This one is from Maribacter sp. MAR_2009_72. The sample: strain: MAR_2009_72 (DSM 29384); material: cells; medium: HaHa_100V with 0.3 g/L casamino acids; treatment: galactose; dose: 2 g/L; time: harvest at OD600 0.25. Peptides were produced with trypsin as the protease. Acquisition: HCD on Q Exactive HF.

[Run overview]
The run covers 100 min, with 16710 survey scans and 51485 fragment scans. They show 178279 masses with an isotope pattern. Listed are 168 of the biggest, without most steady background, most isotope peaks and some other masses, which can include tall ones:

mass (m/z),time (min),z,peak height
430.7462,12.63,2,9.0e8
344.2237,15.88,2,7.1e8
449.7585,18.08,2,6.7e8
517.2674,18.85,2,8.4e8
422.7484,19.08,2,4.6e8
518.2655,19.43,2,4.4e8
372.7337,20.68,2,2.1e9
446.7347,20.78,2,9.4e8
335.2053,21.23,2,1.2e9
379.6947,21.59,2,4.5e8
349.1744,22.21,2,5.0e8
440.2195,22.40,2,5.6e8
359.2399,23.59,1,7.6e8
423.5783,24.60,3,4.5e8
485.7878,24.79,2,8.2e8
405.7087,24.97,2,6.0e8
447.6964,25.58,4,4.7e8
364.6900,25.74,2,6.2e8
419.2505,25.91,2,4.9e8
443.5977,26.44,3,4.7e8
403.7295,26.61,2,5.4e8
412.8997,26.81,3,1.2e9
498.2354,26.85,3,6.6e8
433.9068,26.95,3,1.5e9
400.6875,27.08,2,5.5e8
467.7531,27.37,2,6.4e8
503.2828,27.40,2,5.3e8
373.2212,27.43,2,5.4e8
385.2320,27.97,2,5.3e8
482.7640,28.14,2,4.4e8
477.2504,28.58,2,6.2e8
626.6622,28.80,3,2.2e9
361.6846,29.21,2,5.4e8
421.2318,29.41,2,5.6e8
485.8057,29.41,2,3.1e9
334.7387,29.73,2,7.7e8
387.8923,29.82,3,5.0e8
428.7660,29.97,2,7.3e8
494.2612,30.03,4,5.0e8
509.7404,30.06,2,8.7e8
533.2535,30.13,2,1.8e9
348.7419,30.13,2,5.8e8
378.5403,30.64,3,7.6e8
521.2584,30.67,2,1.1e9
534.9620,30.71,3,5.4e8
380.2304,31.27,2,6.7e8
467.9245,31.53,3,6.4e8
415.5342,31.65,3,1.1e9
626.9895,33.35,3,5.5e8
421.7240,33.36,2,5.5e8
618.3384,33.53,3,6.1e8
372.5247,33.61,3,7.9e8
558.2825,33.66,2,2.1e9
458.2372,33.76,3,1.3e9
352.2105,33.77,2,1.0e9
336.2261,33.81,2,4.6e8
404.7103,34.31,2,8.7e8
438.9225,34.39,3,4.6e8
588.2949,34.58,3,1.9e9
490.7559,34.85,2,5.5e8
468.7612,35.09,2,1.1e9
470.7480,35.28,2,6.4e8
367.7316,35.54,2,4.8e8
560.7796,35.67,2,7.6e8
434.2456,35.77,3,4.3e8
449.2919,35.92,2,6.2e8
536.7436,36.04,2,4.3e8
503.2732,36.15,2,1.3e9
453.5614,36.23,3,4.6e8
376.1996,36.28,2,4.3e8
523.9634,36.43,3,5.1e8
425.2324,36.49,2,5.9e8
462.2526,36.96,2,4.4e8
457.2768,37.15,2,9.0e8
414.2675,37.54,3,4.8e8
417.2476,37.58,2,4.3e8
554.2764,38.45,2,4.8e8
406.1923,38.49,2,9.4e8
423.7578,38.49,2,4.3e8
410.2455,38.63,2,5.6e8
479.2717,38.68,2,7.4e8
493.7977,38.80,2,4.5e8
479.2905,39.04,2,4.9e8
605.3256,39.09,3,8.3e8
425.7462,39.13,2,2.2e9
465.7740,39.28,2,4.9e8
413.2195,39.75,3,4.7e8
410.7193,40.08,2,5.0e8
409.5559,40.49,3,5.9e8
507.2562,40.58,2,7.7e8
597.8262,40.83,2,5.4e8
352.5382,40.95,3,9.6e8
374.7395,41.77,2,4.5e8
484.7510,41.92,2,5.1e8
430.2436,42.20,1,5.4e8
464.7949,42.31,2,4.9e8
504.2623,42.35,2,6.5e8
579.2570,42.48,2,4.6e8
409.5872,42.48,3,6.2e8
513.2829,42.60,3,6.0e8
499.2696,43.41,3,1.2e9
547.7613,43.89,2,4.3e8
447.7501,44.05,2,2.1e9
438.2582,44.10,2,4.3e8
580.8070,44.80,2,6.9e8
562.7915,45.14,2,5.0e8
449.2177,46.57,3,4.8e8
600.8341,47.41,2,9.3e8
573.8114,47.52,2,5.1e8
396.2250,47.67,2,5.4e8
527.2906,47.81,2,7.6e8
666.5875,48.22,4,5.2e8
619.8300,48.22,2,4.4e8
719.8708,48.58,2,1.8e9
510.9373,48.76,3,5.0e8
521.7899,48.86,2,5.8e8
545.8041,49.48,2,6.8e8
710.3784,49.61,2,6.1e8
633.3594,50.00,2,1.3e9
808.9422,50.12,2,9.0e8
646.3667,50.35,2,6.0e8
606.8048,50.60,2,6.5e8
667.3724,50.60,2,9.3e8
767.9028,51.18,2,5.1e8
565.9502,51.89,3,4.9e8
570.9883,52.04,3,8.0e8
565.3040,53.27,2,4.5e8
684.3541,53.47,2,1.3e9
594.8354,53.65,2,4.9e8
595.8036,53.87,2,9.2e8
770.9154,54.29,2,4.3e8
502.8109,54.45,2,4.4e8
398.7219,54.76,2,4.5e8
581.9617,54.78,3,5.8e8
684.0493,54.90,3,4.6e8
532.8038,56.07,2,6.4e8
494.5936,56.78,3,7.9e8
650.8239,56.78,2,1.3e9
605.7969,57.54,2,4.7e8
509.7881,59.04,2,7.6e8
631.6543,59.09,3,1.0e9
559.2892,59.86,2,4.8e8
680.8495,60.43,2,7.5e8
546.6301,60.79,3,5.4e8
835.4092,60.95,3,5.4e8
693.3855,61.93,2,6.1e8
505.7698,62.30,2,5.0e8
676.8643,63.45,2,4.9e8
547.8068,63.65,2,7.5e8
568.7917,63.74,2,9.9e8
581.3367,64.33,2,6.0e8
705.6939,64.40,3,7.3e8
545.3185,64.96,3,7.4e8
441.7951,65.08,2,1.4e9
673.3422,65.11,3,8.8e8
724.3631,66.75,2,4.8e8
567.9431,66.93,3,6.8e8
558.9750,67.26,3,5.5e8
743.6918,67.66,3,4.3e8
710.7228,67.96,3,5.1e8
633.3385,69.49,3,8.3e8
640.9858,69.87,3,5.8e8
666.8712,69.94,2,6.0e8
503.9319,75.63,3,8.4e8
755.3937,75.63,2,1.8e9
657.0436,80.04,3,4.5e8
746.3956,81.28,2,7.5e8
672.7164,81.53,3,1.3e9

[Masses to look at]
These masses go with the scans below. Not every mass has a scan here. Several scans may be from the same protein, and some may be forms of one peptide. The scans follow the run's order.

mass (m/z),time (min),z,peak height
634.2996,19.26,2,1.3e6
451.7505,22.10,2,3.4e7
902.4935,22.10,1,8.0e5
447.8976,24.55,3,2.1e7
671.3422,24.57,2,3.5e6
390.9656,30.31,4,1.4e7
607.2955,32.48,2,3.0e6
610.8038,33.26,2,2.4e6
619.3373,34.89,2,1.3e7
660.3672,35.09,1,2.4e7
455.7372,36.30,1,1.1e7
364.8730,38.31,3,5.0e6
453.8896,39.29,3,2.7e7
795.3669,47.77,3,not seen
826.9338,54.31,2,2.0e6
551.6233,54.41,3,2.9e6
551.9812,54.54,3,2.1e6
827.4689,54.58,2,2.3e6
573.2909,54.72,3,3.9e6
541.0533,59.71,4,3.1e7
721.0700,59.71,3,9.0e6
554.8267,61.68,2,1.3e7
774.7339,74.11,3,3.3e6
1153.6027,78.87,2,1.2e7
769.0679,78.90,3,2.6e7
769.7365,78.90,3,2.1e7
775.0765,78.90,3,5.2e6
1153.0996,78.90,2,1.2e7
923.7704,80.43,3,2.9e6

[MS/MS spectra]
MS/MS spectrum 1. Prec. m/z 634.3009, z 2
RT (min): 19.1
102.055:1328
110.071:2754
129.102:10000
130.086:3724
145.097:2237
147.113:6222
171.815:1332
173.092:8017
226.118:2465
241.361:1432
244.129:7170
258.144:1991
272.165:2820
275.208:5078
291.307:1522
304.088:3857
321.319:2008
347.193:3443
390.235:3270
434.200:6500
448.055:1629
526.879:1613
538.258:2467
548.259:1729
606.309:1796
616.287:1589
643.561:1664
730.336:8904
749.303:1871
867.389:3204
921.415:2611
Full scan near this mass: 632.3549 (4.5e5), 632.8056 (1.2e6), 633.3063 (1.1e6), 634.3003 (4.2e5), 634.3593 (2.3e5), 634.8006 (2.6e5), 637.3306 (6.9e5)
Explained peaks: 147.113 y1 +K, 347.193 y3 +AE, 616.287 y6 +PGD, 730.336 y8 +GG, 867.389 y9 +H, 434.200 y9++, 548.259 y11++ +VE, 173.092 b2 +TA, 272.165 b3 +V, 538.258 b5 +EH, 921.415 b10, 129.102 y1-H2O, 130.086 y1-NH3, 258.144 y2-H2O, 145.097 a2, 102.055 Imm-E, 110.071 Imm-H
Peptide: TAVEHGGPGDAEK (confidence 99%)

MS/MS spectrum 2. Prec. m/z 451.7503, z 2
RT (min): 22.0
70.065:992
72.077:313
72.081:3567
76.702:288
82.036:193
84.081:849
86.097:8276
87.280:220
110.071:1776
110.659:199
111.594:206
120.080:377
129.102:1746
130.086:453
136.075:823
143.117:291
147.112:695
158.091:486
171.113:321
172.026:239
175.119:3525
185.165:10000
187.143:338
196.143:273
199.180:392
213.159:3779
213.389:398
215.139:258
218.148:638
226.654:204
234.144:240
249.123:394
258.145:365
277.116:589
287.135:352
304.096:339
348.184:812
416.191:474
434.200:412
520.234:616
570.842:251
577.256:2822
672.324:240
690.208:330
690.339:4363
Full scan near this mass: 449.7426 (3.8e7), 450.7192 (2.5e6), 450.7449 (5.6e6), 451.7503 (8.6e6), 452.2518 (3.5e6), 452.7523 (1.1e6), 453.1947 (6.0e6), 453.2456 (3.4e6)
Explained peaks: 147.112 y1 +K, 234.144 y2 +S, 348.184 y3 +N, 520.234 y5 +GD, 577.256 y6 +G, 690.339 y7 +L, 213.159 b2 +VI, 129.102 y1-H2O, 130.086 y1-NH3, 672.324 y7-H2O, 185.165 a2, 143.117 int LG-CO, 171.113 int LG, 72.081 Imm-V, 84.081 Imm-K-NH3, 86.097 Imm-L/I
Peptide: VILGGDNSK (confidence 95%)

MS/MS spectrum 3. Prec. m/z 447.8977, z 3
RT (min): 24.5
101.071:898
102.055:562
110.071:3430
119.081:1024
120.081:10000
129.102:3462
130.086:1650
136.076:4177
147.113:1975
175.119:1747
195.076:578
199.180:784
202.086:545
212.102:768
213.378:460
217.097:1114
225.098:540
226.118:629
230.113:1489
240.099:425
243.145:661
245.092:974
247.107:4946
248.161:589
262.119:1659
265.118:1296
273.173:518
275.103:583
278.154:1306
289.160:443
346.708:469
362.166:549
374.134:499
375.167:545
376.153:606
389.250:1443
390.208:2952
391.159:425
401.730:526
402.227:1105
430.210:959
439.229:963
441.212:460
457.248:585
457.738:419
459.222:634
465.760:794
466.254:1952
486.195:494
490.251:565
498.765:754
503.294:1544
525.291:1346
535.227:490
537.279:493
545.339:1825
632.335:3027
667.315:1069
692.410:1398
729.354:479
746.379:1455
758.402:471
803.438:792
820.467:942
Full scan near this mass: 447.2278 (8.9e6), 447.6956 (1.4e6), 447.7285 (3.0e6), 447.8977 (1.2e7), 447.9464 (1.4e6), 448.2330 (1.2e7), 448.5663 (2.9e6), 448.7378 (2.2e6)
Explained peaks: 147.113 y1 +K, 389.250 y3 +NK, 545.339 y5 +GV, 273.173 y5++, 692.410 y6 +F, 346.708 y6++, 820.467 y7 +Q, 525.291 y9++ +TQ, 129.102 y1-H2O, 130.086 y1-NH3, 803.438 y7-NH3, 402.227 y7-NH3++, 466.254 y8-NH3++, 275.103 b2-H2O, 376.153 b3-H2O, 102.055 a1, 265.118 a2, 101.071 Imm-Q, 120.081 Imm-F, 136.076 Imm-Y
Peptide: EYTQQFGVNKK (confidence 99%)
From: Aspartate carbamoyltransferase (pyrB, A0A1H4J1I9, Maribacter dokdonensis)

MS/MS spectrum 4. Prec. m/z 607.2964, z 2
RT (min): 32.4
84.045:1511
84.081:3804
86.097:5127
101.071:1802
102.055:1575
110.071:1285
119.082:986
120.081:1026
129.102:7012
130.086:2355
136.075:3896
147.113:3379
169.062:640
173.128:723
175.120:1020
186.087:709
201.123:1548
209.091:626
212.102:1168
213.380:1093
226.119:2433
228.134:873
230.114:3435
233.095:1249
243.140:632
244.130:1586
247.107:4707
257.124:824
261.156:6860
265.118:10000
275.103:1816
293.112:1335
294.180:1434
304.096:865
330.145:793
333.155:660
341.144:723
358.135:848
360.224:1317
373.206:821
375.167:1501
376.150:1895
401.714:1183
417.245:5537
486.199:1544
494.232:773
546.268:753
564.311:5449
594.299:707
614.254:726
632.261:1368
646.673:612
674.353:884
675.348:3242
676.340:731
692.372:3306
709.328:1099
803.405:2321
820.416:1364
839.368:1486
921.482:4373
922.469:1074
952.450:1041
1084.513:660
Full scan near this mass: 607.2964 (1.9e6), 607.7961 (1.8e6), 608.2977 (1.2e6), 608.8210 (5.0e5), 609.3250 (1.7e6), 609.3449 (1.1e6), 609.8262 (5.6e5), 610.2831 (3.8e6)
Relative to scan 3, the neutral mass is about 128.09 Da lighter. Recurring here: scan 3's y1. Shifted by that mass: scan 3's y3 to 261.156 (y2 here), y5 to 417.245 (y4 here), y6 to 564.311 (y5 here), y7 to 692.372 (y6 here).
Explained peaks: 147.113 y1 +K, 261.156 y2 +N, 360.224 y3 +V, 417.245 y4 +G, 564.311 y5 +F, 692.372 y6 +Q, 921.482 y8 +TQ, 293.112 b2 +EY, 129.102 y1-H2O, 130.086 y1-NH3, 244.130 y2-NH3, 675.348 y6-NH3, 803.405 y7-NH3, 275.103 b2-H2O, 376.150 b3-H2O, 632.261 b5-H2O, 102.055 a1, 265.118 a2, 212.102 int TQ-H2O, 230.114 int TQ, 257.124 int QQ, 333.155 int QFG, 84.045 Imm-E-H2O, 84.081 Imm-K-NH3, 101.071 Imm-Q, 120.081 Imm-F, 136.075 Imm-Y
Peptide: EYTQQFGVNK (confidence 99%)
From: Aspartate carbamoyltransferase (pyrB, A0A1H4J1I9, Maribacter dokdonensis)

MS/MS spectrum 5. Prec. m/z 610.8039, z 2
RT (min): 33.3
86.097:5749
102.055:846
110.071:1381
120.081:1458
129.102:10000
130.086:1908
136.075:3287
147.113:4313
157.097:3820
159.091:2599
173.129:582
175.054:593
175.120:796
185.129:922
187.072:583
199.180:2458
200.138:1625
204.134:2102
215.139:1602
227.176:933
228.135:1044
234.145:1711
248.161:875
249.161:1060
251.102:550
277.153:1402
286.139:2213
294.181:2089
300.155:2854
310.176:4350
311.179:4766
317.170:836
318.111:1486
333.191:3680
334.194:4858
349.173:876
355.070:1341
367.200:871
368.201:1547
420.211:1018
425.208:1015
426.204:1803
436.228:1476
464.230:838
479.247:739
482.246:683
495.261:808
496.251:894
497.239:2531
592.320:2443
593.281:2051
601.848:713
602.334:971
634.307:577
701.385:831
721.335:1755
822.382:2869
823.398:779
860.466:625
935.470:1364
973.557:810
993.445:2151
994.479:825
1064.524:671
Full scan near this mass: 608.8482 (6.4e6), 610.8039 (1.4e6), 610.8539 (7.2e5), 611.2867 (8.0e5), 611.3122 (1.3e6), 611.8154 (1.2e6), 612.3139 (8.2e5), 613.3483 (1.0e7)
Explained peaks: 147.113 y1 +K, 234.145 y2 +S, 349.173 y3 +D, 420.211 y4 +A, 634.307 y6 +DV, 721.335 y7 +S, 822.382 y8 +T, 935.470 y9 +I, 1064.524 y10 +E, 157.097 b2 +GV, 286.139 b3 +E, 130.086 y1-NH3, 129.102 a2, 86.097 Imm-L/I, 102.055 Imm-E
Peptide: GVEITSDVADSK (confidence 99%)
From: Aspartate carbamoyltransferase (pyrB, A0A1H4J1I9, Maribacter dokdonensis)

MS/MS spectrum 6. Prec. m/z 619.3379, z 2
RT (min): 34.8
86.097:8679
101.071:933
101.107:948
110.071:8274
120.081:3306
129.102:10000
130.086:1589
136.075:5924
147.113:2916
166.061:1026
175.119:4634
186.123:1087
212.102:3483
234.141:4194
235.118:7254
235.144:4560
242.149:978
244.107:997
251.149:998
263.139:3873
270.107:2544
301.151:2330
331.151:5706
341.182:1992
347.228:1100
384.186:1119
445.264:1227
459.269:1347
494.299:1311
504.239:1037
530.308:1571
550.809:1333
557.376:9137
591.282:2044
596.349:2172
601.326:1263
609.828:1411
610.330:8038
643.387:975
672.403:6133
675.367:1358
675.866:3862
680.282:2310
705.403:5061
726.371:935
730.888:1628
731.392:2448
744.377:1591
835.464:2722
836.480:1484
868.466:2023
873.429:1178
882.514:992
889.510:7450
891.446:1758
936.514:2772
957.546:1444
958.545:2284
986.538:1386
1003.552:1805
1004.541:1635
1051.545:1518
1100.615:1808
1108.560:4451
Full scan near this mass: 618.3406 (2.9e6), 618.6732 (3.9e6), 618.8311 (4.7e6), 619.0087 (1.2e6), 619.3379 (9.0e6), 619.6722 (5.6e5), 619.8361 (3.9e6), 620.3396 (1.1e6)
Explained peaks: 147.113 y1 +K, 234.141 y2 +S, 347.228 y3 +L, 494.299 y4 +F, 889.510 y9, 445.264 y9++, 1003.552 y10 +N, 1100.615 y11 +P, 550.809 y11++, 235.118 b2 +HP, 744.377 b8, 891.446 b9 +F, 1004.541 b10 +L, 129.102 y1-H2O, 130.086 y1-NH3, 331.151 b3-H2O, 726.371 b8-H2O, 873.429 b9-H2O, 986.538 b10-H2O, 610.330 parent-H2O++, 212.102 int PN, 242.149 int AGI, 86.097 Imm-L/I, 101.107 Imm-K, 110.071 Imm-H, 120.081 Imm-F
Peptide: HPNPGAGIFLSK (confidence 99%)
From: Aspartate carbamoyltransferase (pyrB, A0A1H4J1I9, Maribacter dokdonensis)

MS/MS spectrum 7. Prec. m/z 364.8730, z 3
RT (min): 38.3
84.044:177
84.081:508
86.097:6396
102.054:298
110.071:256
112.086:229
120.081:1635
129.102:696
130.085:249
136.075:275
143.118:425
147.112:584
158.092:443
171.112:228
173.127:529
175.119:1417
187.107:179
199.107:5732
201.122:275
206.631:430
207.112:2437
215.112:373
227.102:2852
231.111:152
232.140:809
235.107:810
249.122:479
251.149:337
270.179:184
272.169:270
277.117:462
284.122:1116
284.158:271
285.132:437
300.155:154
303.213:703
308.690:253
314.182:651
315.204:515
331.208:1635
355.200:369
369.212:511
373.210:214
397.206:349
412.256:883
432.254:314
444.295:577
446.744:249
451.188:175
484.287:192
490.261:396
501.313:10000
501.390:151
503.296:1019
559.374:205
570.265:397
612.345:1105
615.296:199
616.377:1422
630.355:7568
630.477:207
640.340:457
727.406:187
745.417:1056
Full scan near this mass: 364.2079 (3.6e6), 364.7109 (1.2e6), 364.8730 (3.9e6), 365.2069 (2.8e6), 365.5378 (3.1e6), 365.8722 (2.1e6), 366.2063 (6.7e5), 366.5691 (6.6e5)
Explained peaks: 175.119 y1 +R, 303.213 y2 +K, 432.254 y3 +E, 503.296 y4 +A, 616.377 y5 +L, 308.690 y5++, 745.417 y6 +E, 373.210 y6++, 446.744 y7++ +F, 490.261 y8++ +S, 201.122 b2 +LS, 158.092 y1-NH3, 727.406 y6-H2O, 173.127 a2, 84.044 Imm-E-H2O, 84.081 Imm-K-NH3, 86.097 Imm-L/I, 102.054 Imm-E, 112.086 Imm-R-NH3, 120.081 Imm-F
Peptide: LSFELAEKR (confidence 99%)
From: Aspartate carbamoyltransferase (pyrB, A0A1H4J1I9, Maribacter dokdonensis)

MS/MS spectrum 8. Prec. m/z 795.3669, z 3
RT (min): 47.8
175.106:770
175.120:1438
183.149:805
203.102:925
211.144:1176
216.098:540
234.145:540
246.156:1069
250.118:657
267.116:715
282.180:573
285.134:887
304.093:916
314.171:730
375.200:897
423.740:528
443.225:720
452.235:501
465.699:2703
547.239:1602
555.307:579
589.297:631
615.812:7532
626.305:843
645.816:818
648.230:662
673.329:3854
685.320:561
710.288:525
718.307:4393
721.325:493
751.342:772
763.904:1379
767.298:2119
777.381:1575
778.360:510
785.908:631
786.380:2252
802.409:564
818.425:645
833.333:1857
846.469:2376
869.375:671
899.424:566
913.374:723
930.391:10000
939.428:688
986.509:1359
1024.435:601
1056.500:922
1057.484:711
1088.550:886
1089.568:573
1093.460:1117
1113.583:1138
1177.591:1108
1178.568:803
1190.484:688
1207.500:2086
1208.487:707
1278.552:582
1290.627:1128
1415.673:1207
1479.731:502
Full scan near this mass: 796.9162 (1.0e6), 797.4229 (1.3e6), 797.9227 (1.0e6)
Explained peaks: 175.120 y1 +R, 246.156 y2 +A, 375.200 y3 +E, 547.239 y5 +GD, 718.307 y7 +GN, 833.333 y8 +D, 930.391 y9 +P, 465.699 y9++, 1093.460 y10 +Y, 1207.500 y11 +N, 1278.552 y12 +A, 203.102 b2 +TT, 1290.627 b13, 913.374 y9-NH3, 1190.484 y11-NH3, 986.509 b10-H2O, 175.106 a2, 183.149 int PL-CO, 211.144 int PL, 216.098 int NT, 282.180 int PLA
Peptide: TTPLATGTFNTANYPDGNGDEAR selected as M+1 (confidence 99%)

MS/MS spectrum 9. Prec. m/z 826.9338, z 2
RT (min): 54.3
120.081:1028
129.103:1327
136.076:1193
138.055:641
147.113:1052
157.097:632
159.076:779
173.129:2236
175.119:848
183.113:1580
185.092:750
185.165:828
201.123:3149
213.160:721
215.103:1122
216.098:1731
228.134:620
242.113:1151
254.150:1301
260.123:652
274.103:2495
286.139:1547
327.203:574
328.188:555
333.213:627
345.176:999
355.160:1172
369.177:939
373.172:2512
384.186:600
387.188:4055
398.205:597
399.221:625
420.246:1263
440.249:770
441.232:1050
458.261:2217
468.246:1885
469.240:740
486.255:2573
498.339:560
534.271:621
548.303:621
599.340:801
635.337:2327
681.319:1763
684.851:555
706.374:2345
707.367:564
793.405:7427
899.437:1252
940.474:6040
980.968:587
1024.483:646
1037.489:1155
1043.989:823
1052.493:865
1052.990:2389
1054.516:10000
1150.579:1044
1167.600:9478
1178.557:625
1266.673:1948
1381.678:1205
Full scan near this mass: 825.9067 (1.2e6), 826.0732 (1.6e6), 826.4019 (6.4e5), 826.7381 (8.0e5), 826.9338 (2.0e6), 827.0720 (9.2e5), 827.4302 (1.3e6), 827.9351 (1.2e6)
Explained peaks: 147.113 y1 +K, 333.213 y3 +SV, 420.246 y4 +S, 548.303 y5 +Q, 635.337 y6 +S, 706.374 y7 +A, 793.405 y8 +S, 940.474 y9 +F, 1054.516 y10 +N, 1167.600 y11 +L, 1266.673 y12 +V, 201.123 b2 +LS, 387.188 b4 +AD, 486.255 b5 +V, 599.340 b6 +L, 129.103 y1-H2O, 1037.489 y10-NH3, 1150.579 y11-NH3, 183.113 b2-H2O, 254.150 b3-H2O, 369.177 b4-H2O, 468.246 b5-H2O, 173.129 a2, 458.261 a5, 159.076 int SA, 185.165 int VL-CO, 213.160 int VL, 215.103 int DV, 216.098 int SQ, 228.134 int LN, 274.103 int SAD, 286.139 int ADV, 327.203 int VLN, 328.188 int DVL, 373.172 int SADV, 399.221 int ADVL, 120.081 Imm-F
Peptide: LSADVLNFSASQSSVK (confidence 90%)
From: Aspartate carbamoyltransferase (pyrB, A0A1H4J1I9, Maribacter dokdonensis)

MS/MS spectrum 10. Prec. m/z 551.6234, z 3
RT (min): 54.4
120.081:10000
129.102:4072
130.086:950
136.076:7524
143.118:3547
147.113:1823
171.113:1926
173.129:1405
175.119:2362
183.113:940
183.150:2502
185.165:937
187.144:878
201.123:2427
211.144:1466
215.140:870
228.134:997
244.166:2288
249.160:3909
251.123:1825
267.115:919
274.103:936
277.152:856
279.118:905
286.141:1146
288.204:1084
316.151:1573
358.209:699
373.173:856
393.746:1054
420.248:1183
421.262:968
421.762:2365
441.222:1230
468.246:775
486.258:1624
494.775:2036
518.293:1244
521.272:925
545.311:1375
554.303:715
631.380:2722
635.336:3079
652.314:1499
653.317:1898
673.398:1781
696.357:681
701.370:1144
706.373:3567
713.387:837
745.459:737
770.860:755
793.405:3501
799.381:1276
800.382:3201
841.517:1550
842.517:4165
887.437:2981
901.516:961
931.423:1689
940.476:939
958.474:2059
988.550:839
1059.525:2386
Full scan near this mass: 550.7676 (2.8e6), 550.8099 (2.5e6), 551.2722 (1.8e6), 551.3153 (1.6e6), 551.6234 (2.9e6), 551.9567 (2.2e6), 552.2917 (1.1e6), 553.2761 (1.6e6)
Same neutral mass as scan 9, in a different charge state and at about the same time. Shared peaks include scan 9's b2, b5, y1, y4, y6, y7, y8 and y9.
Explained peaks: 147.113 y1 +K, 420.248 y4 +SSV, 635.336 y6 +SQ, 706.373 y7 +A, 793.405 y8 +S, 940.476 y9 +F, 201.123 b2 +LS, 486.258 b5 +ADV, 713.387 b7 +LN, 129.102 y1-H2O, 130.086 y1-NH3, 183.113 b2-H2O, 468.246 b5-H2O, 696.357 b7-NH3, 173.129 a2, 244.166 a3, 274.103 int SAD, 286.141 int ADV, 373.173 int SADV, 120.081 Imm-F
Peptide: LSADVLNFSASQSSVK (confidence 99%)
From: Aspartate carbamoyltransferase (pyrB, A0A1H4J1I9, Maribacter dokdonensis)
Looks chimeric with: LYSDITAGEFLHER (3+), giving 175.119 y1, 277.152 b2, 441.222 y3, 554.303 y4, 701.370 y5, 887.437 y7, 958.474 y8, 1059.525 y9

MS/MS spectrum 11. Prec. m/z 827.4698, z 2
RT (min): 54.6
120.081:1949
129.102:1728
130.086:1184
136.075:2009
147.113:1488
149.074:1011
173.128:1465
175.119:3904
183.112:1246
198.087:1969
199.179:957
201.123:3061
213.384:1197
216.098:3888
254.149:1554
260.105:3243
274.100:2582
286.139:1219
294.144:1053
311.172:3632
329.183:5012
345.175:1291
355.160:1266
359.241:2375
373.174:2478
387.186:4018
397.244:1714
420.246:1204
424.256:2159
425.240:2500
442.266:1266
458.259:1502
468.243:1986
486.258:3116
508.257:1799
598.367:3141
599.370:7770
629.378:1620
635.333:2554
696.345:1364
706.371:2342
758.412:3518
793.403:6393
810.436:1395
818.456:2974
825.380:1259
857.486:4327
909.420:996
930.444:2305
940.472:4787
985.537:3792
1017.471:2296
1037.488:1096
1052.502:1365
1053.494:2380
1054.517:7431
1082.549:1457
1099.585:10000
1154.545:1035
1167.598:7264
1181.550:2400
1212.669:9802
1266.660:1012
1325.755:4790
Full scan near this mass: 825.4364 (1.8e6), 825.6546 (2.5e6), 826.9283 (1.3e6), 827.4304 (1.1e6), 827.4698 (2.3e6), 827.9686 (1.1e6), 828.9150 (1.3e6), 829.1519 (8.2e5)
Explained peaks: 175.119 y1 +R, 359.241 y3 +AI, 629.378 y6 +NGV, 758.412 y7 +E, 857.486 y8 +V, 985.537 y9 +Q, 1099.585 y10 +N, 1212.669 y11 +L, 1325.755 y12 +I, 216.098 b2 +QS, 329.183 b3 +I, 442.266 b4 +I, 420.246 y8-H2O++, 1082.549 y10-NH3, 198.087 b2-H2O, 311.172 b3-H2O, 424.256 b4-H2O, 425.240 b4-NH3, 818.456 parent-H2O++
Peptide: QSIILNQVENGVAIR (confidence 99%)
From: Aspartate carbamoyltransferase (pyrB, A0A1H4J1I9, Maribacter dokdonensis)
Looks chimeric with: LSADVLNFSASQSSVK (2+), giving 147.113 y1, 201.123 b2, 387.186 b4, 486.258 b5, 635.333 y6, 706.371 y7, 793.403 y8, 940.472 y9, 1054.517 y10, 1167.598 y11, 1266.660 y12

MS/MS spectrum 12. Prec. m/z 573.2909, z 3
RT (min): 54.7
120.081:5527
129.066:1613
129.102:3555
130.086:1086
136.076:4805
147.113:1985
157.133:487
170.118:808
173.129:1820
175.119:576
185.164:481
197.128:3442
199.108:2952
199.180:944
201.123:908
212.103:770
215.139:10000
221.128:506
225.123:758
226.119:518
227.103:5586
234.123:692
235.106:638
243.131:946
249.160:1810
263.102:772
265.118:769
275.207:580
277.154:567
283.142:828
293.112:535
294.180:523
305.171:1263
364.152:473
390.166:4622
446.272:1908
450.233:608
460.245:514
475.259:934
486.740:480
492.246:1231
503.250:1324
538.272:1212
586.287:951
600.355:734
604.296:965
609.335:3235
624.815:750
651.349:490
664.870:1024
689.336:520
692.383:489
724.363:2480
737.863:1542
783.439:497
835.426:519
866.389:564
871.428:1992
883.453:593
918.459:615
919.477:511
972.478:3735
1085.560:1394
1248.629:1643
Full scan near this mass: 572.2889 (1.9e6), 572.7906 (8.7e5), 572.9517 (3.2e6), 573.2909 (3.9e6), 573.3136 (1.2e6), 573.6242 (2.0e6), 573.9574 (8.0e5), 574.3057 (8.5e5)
Explained peaks: 147.113 y1 +K, 275.207 y2 +K, 446.272 y4 +GN, 609.335 y5 +Y, 305.171 y5++, 724.363 y6 +D, 871.428 y7 +F, 972.478 y8 +T, 486.740 y8++, 1085.560 y9 +I, 1248.629 y10 +Y, 624.815 y10++, 689.336 y11++ +E, 737.863 y12++ +P, 492.246 y12+++, 243.131 b2 +EI, 129.102 y1-H2O, 130.086 y1-NH3, 225.123 b2-H2O, 215.139 a2, 199.108 int PE-CO, 227.103 int PE, 235.106 int FD-CO, 249.160 int YI-CO, 263.102 int FD, 265.118 int EY-CO, 277.154 int YI, 293.112 int EY, 364.152 int TFD, 390.166 int PEY, 503.250 int IPEY, 604.296 int PEYIT, 120.081 Imm-F, 136.076 Imm-Y
Peptide: EIPEYITFDYGNKK selected as M+1 (confidence 99%)

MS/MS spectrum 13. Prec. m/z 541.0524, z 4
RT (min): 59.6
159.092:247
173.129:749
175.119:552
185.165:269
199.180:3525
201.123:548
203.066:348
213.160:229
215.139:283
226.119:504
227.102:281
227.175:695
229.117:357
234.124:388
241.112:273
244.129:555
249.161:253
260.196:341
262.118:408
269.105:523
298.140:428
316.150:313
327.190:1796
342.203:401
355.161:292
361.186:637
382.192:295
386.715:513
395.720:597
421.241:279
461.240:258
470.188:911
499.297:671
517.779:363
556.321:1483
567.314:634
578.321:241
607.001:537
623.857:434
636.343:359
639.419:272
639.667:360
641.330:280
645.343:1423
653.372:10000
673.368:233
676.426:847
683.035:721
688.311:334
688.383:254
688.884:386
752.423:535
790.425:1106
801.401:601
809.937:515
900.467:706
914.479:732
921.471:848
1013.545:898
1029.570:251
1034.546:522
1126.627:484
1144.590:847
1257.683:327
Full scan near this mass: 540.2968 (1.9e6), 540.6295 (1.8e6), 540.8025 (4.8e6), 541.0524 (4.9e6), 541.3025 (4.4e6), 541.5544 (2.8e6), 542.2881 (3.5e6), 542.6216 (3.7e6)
Explained peaks: 175.119 y1 +R, 499.297 y4 +PIN, 556.321 y5 +G, 653.372 y6 +P, 327.190 y6++, 790.425 y7 +H, 395.720 y7++, 921.471 y8 +M, 461.240 y8++, 1034.546 y9 +I, 517.779 y9++, 567.314 y10++ +V, 623.857 y11++ +I, 688.383 y12++ +E, 752.423 y13++ +K, 809.937 y14++ +D, 607.001 y16+++ +SL, 645.343 y17+++ +D, 683.035 y18+++ +L, 227.175 b2 +LL, 342.203 b3 +D, 914.479 b8, 1126.627 b10 +IV, 636.343 y6-NH3, 199.180 a2, 173.129 int SL-CO, 185.165 int IV-CO, 201.123 int SL, 203.066 int DS, 213.160 int IV, 229.117 int LD, 241.112 int MH-CO, 244.129 int DK, 269.105 int MH, 298.140 int LDS-H2O, 316.150 int LDS, 382.192 int IMH, 688.884 y12++ isotope
Peptide: LLDSLDKEIVIMHPGPINR selected as M+1 (confidence 99%)
From: Aspartate carbamoyltransferase (pyrB, A0A1H4J1I9, Maribacter dokdonensis)

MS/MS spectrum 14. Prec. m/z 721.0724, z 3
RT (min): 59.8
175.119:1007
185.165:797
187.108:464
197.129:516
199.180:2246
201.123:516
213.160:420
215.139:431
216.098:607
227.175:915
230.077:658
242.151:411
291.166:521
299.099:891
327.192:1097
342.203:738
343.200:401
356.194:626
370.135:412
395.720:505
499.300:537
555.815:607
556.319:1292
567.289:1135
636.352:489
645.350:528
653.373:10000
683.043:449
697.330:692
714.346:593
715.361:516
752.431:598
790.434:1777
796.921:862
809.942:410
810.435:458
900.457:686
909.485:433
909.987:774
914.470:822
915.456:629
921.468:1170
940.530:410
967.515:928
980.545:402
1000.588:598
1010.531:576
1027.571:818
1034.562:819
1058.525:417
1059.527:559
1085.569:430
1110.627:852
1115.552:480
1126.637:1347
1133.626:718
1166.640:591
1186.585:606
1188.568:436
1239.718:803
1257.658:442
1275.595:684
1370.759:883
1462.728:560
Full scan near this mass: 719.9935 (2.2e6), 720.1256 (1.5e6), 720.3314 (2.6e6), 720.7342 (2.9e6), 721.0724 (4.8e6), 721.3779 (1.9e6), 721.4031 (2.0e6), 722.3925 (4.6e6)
Explained peaks: 175.119 y1 +R, 499.300 y4 +PIN, 556.319 y5 +G, 653.373 y6 +P, 327.192 y6++, 790.434 y7 +H, 395.720 y7++, 921.468 y8 +M, 1034.562 y9 +I, 1133.626 y10 +V, 752.431 y13++ +KEI, 809.942 y14++ +D, 967.515 y17++ +DSL, 683.043 y18+++ +L, 227.175 b2 +LL, 342.203 b3 +D, 1027.571 b9, 1126.637 b10 +V, 1239.718 b11 +I, 1370.759 b12 +M, 636.352 y6-NH3, 199.180 a2, 185.165 int IV-CO, 201.123 int SL, 213.160 int IV
Peptide: LLDSLDKEIVIMHPGPINR selected as M+1 (confidence 99%)
From: Aspartate carbamoyltransferase (pyrB, A0A1H4J1I9, Maribacter dokdonensis)

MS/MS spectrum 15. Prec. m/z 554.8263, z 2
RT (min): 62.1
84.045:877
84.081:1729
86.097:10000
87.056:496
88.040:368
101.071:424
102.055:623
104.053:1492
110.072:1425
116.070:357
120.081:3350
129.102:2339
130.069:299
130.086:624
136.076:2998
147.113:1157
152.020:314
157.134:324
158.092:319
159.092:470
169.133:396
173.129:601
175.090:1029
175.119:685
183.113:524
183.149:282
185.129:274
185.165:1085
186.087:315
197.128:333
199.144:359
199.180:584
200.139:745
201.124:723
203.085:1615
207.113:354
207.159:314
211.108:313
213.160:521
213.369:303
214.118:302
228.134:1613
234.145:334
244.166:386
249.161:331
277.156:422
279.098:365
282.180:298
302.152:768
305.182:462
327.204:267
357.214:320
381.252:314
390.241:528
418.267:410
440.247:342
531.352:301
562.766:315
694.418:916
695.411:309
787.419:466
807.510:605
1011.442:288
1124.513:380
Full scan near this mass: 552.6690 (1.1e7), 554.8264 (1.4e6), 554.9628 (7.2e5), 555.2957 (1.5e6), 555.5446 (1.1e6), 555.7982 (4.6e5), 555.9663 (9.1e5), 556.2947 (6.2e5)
Explained peaks: 147.113 y1 +K, 234.145 y2 +S, 305.182 y3 +A, 418.267 y4 +L, 531.352 y5 +L, 694.418 y6 +Y, 203.085 b2 +MA, 302.152 b3 +V, 129.102 y1-H2O, 130.086 y1-NH3, 175.090 a2, 157.134 int LA-CO, 185.129 int LA, 185.165 int VI-CO, 213.160 int VI, 249.161 int IY-CO, 277.156 int IY, 390.241 int IYL, 84.081 Imm-K-NH3, 86.097 Imm-L/I, 104.053 Imm-M, 136.076 Imm-Y
Peptide: MAVIYLLASK (confidence 99%)
From: Aspartate carbamoyltransferase (pyrB, A0A1H4J1I9, Maribacter dokdonensis)

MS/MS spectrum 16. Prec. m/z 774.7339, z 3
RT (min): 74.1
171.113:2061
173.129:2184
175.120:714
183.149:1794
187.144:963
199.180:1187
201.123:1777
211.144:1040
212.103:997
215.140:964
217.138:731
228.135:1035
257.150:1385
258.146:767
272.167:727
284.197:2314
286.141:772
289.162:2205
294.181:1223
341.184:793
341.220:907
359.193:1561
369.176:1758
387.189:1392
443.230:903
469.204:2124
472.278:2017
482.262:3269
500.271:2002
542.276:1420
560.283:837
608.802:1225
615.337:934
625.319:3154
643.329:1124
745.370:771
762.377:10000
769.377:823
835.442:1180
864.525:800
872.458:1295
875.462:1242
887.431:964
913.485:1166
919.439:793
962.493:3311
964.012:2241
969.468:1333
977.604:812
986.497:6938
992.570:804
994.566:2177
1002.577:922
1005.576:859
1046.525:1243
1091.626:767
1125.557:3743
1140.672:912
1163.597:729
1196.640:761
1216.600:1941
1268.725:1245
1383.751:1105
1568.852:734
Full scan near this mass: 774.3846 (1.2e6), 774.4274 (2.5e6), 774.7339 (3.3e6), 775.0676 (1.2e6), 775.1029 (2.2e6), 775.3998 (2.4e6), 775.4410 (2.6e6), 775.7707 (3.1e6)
Explained peaks: 294.181 y2 +FK, 762.377 y7, 875.462 y8 +L, 962.493 y9 +S, 1125.557 y10 +Y, 228.135 b3 +VGA, 341.220 b4 +L, 872.458 b9, 986.497 b10 +N, 1196.640 b12 +PL, 969.468 b10-NH3, 469.204 int PNAAD
Peptide: VGALIM[Oxidation]DGVNPLYSLPNAADFK selected as M+1 (confidence 90%)

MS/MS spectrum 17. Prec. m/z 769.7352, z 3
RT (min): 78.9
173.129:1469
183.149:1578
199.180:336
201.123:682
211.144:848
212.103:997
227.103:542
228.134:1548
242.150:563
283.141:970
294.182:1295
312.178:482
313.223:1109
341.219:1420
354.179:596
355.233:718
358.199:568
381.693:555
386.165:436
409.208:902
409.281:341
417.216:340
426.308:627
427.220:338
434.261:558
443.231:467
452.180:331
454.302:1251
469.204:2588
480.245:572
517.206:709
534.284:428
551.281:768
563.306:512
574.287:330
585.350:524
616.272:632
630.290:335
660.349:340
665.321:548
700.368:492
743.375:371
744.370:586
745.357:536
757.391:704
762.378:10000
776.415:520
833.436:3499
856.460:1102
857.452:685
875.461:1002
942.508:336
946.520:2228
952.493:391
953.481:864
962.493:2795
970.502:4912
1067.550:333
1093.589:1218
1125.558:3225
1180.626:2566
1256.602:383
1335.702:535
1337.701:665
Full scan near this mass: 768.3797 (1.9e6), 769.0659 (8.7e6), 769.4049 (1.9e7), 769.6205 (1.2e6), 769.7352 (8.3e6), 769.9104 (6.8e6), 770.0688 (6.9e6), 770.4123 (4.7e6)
Explained peaks: 294.182 y2 +FK, 409.208 y3 +D, 480.245 y4 +A, 551.281 y5 +A, 665.321 y6 +N, 762.378 y7 +P, 381.693 y7++, 875.461 y8 +L, 962.493 y9 +S, 1125.558 y10 +Y, 1335.702 y12 +PL, 228.134 b3 +VGA, 341.219 b4 +L, 454.302 b5 +I, 700.368 b7 +MD, 757.391 b8 +G, 856.460 b9 +V, 970.502 b10 +N, 1067.550 b11 +P, 744.370 y7-H2O, 745.357 y7-NH3, 857.452 y8-H2O, 952.493 b10-H2O, 953.481 b10-NH3, 313.223 a4, 426.308 a5, 942.508 a10, 173.129 int SL-CO, 183.149 int PL-CO, 201.123 int SL, 211.144 int PL, 212.103 int NP, 242.150 int GAL, 283.141 int PNA, 354.179 int PNAA, 355.233 int GALI, 386.165 int DGVN, 469.204 int PNAAD, 616.272 int PNAADF
Peptide: VGALIMDGVNPLYSLPNAADFK selected as M+2 (confidence 99%)

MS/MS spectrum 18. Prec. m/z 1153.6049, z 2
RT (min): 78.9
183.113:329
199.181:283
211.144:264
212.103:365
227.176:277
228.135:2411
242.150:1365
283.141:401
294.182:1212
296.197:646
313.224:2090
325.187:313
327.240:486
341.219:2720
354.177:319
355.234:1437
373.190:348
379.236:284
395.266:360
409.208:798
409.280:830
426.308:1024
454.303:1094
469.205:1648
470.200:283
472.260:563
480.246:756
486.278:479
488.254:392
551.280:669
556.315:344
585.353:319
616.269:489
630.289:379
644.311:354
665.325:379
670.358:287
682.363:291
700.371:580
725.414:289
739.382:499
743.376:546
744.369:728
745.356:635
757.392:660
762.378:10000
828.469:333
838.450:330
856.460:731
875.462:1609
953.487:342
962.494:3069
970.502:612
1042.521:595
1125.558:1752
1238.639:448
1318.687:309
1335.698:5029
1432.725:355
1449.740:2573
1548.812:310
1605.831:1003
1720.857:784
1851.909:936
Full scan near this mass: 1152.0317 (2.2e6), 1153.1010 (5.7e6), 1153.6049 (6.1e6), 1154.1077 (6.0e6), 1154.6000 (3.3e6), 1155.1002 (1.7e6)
Explained peaks: 294.182 y2 +FK, 409.208 y3 +D, 480.246 y4 +A, 551.280 y5 +A, 665.325 y6 +N, 762.378 y7 +P, 875.462 y8 +L, 962.494 y9 +S, 1125.558 y10 +Y, 1238.639 y11 +L, 1335.698 y12 +P, 1449.740 y13 +N, 1548.812 y14 +V, 1605.831 y15 +G, 1720.857 y16 +D, 1851.909 y17 +M, 228.135 b3 +VGA, 341.219 b4 +L, 454.303 b5 +I, 700.371 b7 +MD, 757.392 b8 +G, 856.460 b9 +V, 970.502 b10 +N, 744.369 y7-H2O, 745.356 y7-NH3, 682.363 b7-H2O, 739.382 b8-H2O, 838.450 b9-H2O, 313.224 a4, 426.308 a5, 828.469 a9, 199.181 int LI-CO, 211.144 int PL, 212.103 int NP, 227.176 int LI, 242.150 int GAL, 283.141 int PNA, 325.187 int NPL, 354.177 int PNAA, 355.234 int GALI, 469.205 int PNAAD, 488.254 int NPLY, 616.269 int PNAADF
Peptide: VGALIMDGVNPLYSLPNAADFK selected as M+1 (confidence 99%)

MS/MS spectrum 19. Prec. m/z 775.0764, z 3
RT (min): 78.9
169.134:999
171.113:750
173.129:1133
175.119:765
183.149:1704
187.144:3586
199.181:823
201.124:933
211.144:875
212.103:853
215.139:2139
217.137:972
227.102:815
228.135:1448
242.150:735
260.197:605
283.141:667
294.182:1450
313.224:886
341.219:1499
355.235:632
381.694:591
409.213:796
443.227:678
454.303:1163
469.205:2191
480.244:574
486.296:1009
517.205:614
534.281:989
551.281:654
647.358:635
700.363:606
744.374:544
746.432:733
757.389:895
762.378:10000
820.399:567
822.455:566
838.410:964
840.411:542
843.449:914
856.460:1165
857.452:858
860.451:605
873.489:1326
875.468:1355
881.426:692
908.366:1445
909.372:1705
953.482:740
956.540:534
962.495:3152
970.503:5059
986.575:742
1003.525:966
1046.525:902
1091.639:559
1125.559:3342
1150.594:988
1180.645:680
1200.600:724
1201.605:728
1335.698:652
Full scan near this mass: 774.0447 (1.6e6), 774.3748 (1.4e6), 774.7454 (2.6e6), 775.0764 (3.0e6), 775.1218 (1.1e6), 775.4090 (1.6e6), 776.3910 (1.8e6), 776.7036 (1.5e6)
Explained peaks: 294.182 y2 +FK, 409.213 y3 +D, 480.244 y4 +A, 551.281 y5 +A, 762.378 y7 +PN, 381.694 y7++, 875.468 y8 +L, 962.495 y9 +S, 1125.559 y10 +Y, 1335.698 y12 +PL, 228.135 b3 +VGA, 341.219 b4 +L, 454.303 b5 +I, 744.374 y7-H2O, 857.452 y8-H2O, 313.224 a4, 242.150 int GAL, 283.141 int PNA, 355.235 int GALI, 469.205 int PNAAD
Peptide: VGALIM[Oxidation]DGVNPLYSLPNAADFK selected as M+2 (confidence 60%) / VGALIMDGVNP[Oxidation]LYSLPNAADFK selected as M+2 (confidence 30%)
Positional isomers that this scan does not fully resolve.

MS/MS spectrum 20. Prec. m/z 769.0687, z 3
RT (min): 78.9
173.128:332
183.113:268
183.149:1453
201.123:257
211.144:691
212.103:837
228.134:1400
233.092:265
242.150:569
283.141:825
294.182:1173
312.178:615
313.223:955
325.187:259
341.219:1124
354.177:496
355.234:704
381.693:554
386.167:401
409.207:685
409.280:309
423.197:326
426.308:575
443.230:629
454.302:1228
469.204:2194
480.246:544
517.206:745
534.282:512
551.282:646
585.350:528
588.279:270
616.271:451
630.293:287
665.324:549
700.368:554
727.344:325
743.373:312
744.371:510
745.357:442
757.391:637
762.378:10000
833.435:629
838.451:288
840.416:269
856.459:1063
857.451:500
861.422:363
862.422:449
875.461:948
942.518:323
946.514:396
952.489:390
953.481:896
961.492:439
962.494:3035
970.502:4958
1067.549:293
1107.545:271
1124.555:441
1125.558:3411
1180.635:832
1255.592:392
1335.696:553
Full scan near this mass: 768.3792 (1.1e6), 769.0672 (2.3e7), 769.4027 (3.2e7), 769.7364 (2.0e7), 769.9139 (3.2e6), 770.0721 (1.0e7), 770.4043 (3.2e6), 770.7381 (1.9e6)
Explained peaks: 294.182 y2 +FK, 409.207 y3 +D, 480.246 y4 +A, 551.282 y5 +A, 665.324 y6 +N, 762.378 y7 +P, 381.693 y7++, 875.461 y8 +L, 962.494 y9 +S, 1125.558 y10 +Y, 1335.696 y12 +PL, 228.134 b3 +VGA, 341.219 b4 +L, 454.302 b5 +I, 700.368 b7 +MD, 757.391 b8 +G, 856.459 b9 +V, 970.502 b10 +N, 1067.549 b11 +P, 1180.635 b12 +L, 744.371 y7-H2O, 745.357 y7-NH3, 857.451 y8-H2O, 1107.545 y10-H2O, 838.451 b9-H2O, 952.489 b10-H2O, 953.481 b10-NH3, 313.223 a4, 426.308 a5, 173.128 int SL-CO, 183.113 int SL-H2O, 183.149 int PL-CO, 201.123 int SL, 211.144 int PL, 212.103 int NP, 242.150 int GAL, 283.141 int PNA, 325.187 int NPL, 354.177 int PNAA, 355.234 int GALI, 386.167 int DGVN, 469.204 int PNAAD, 616.271 int PNAADF
Peptide: VGALIMDGVNPLYSLPNAADFK (confidence 99%)

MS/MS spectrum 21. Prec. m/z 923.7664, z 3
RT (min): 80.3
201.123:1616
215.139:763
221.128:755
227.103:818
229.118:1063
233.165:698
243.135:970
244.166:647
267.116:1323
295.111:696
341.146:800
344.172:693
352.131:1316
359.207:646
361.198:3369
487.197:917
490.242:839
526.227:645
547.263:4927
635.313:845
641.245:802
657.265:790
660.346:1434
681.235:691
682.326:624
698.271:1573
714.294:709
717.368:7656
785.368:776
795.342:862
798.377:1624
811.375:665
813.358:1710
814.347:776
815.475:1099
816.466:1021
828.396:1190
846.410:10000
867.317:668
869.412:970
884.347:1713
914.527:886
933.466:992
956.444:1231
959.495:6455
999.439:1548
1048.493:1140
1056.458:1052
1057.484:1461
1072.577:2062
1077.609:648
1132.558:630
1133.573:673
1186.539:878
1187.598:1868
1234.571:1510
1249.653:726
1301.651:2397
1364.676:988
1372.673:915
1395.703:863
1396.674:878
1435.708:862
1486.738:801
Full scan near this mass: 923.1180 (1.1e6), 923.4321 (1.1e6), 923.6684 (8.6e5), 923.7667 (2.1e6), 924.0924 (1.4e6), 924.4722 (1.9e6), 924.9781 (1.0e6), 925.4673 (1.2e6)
Explained peaks: 361.198 y2 +WR, 490.242 y3 +E, 547.263 y4 +G, 660.346 y5 +L, 717.368 y6 +G, 846.410 y7 +E, 959.495 y8 +I, 1072.577 y9 +L, 1187.598 y10 +D, 1301.651 y11 +N, 1372.673 y12 +A, 1486.738 y13 +N, 295.111 b2 +MY, 352.131 b3 +G, 657.265 b6 +YAA, 714.294 b7 +G, 813.358 b8 +V, 999.439 b9 +W, 1056.458 b10 +G, 344.172 y2-NH3, 828.396 y7-H2O, 795.342 b8-H2O, 267.116 a2, 785.368 a8, 201.123 int DL-CO, 215.139 int IE-CO, 227.103 int PE, 229.118 int DL, 243.135 int IE, 341.146 int PEN, 526.227 int PENAN
Peptide: MYGYAAGVWGPENANDLIEGLGEWR selected as M+1 (confidence 98%)

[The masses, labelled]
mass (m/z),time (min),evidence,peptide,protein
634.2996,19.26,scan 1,TAVEHGGPGDAEK,-
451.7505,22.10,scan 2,VILGGDNSK,-
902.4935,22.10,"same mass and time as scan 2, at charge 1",VILGGDNSK,-
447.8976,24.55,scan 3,EYTQQFGVNKK,pyrB
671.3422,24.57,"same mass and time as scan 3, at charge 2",EYTQQFGVNKK,pyrB
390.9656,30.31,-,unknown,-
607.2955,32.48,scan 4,EYTQQFGVNK,pyrB
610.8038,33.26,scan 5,GVEITSDVADSK,pyrB
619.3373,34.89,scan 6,HPNPGAGIFLSK,pyrB
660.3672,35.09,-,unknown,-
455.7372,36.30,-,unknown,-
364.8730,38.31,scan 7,LSFELAEKR,pyrB
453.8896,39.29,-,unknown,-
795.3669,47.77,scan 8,TTPLATGTFNTANYPDGNGDEAR selected as M+1,-
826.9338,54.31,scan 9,LSADVLNFSASQSSVK,pyrB
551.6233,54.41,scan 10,LSADVLNFSASQSSVK,pyrB
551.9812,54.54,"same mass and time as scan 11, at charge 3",QSIILNQVENGVAIR,pyrB
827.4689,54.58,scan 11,QSIILNQVENGVAIR,pyrB
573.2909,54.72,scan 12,EIPEYITFDYGNKK selected as M+1,-
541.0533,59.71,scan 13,LLDSLDKEIVIMHPGPINR selected as M+1,pyrB
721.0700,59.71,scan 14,LLDSLDKEIVIMHPGPINR selected as M+1,pyrB
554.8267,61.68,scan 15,MAVIYLLASK,pyrB
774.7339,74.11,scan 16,VGALIM[Oxidation]DGVNPLYSLPNAADFK selected as M+1,-
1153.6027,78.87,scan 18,VGALIMDGVNPLYSLPNAADFK selected as M+1,-
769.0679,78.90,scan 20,VGALIMDGVNPLYSLPNAADFK,-
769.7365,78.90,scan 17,VGALIMDGVNPLYSLPNAADFK selected as M+2,-
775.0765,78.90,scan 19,VGALIM[Oxidation]DGVNPLYSLPNAADFK selected as M+2 (site uncertain),-
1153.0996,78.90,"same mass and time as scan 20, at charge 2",VGALIMDGVNPLYSLPNAADFK,-
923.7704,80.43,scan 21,MYGYAAGVWGPENANDLIEGLGEWR selected as M+1,-

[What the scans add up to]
- Scans 3, 4, 5, 6, 7, 9, 10, 11, 13, 14 and 15: 9 peptides of Aspartate carbamoyltransferase (pyrB, A0A1H4J1I9, Maribacter dokdonensis). These scans cover residues 62-86, 110-121 and 240-306 of its 308 residues.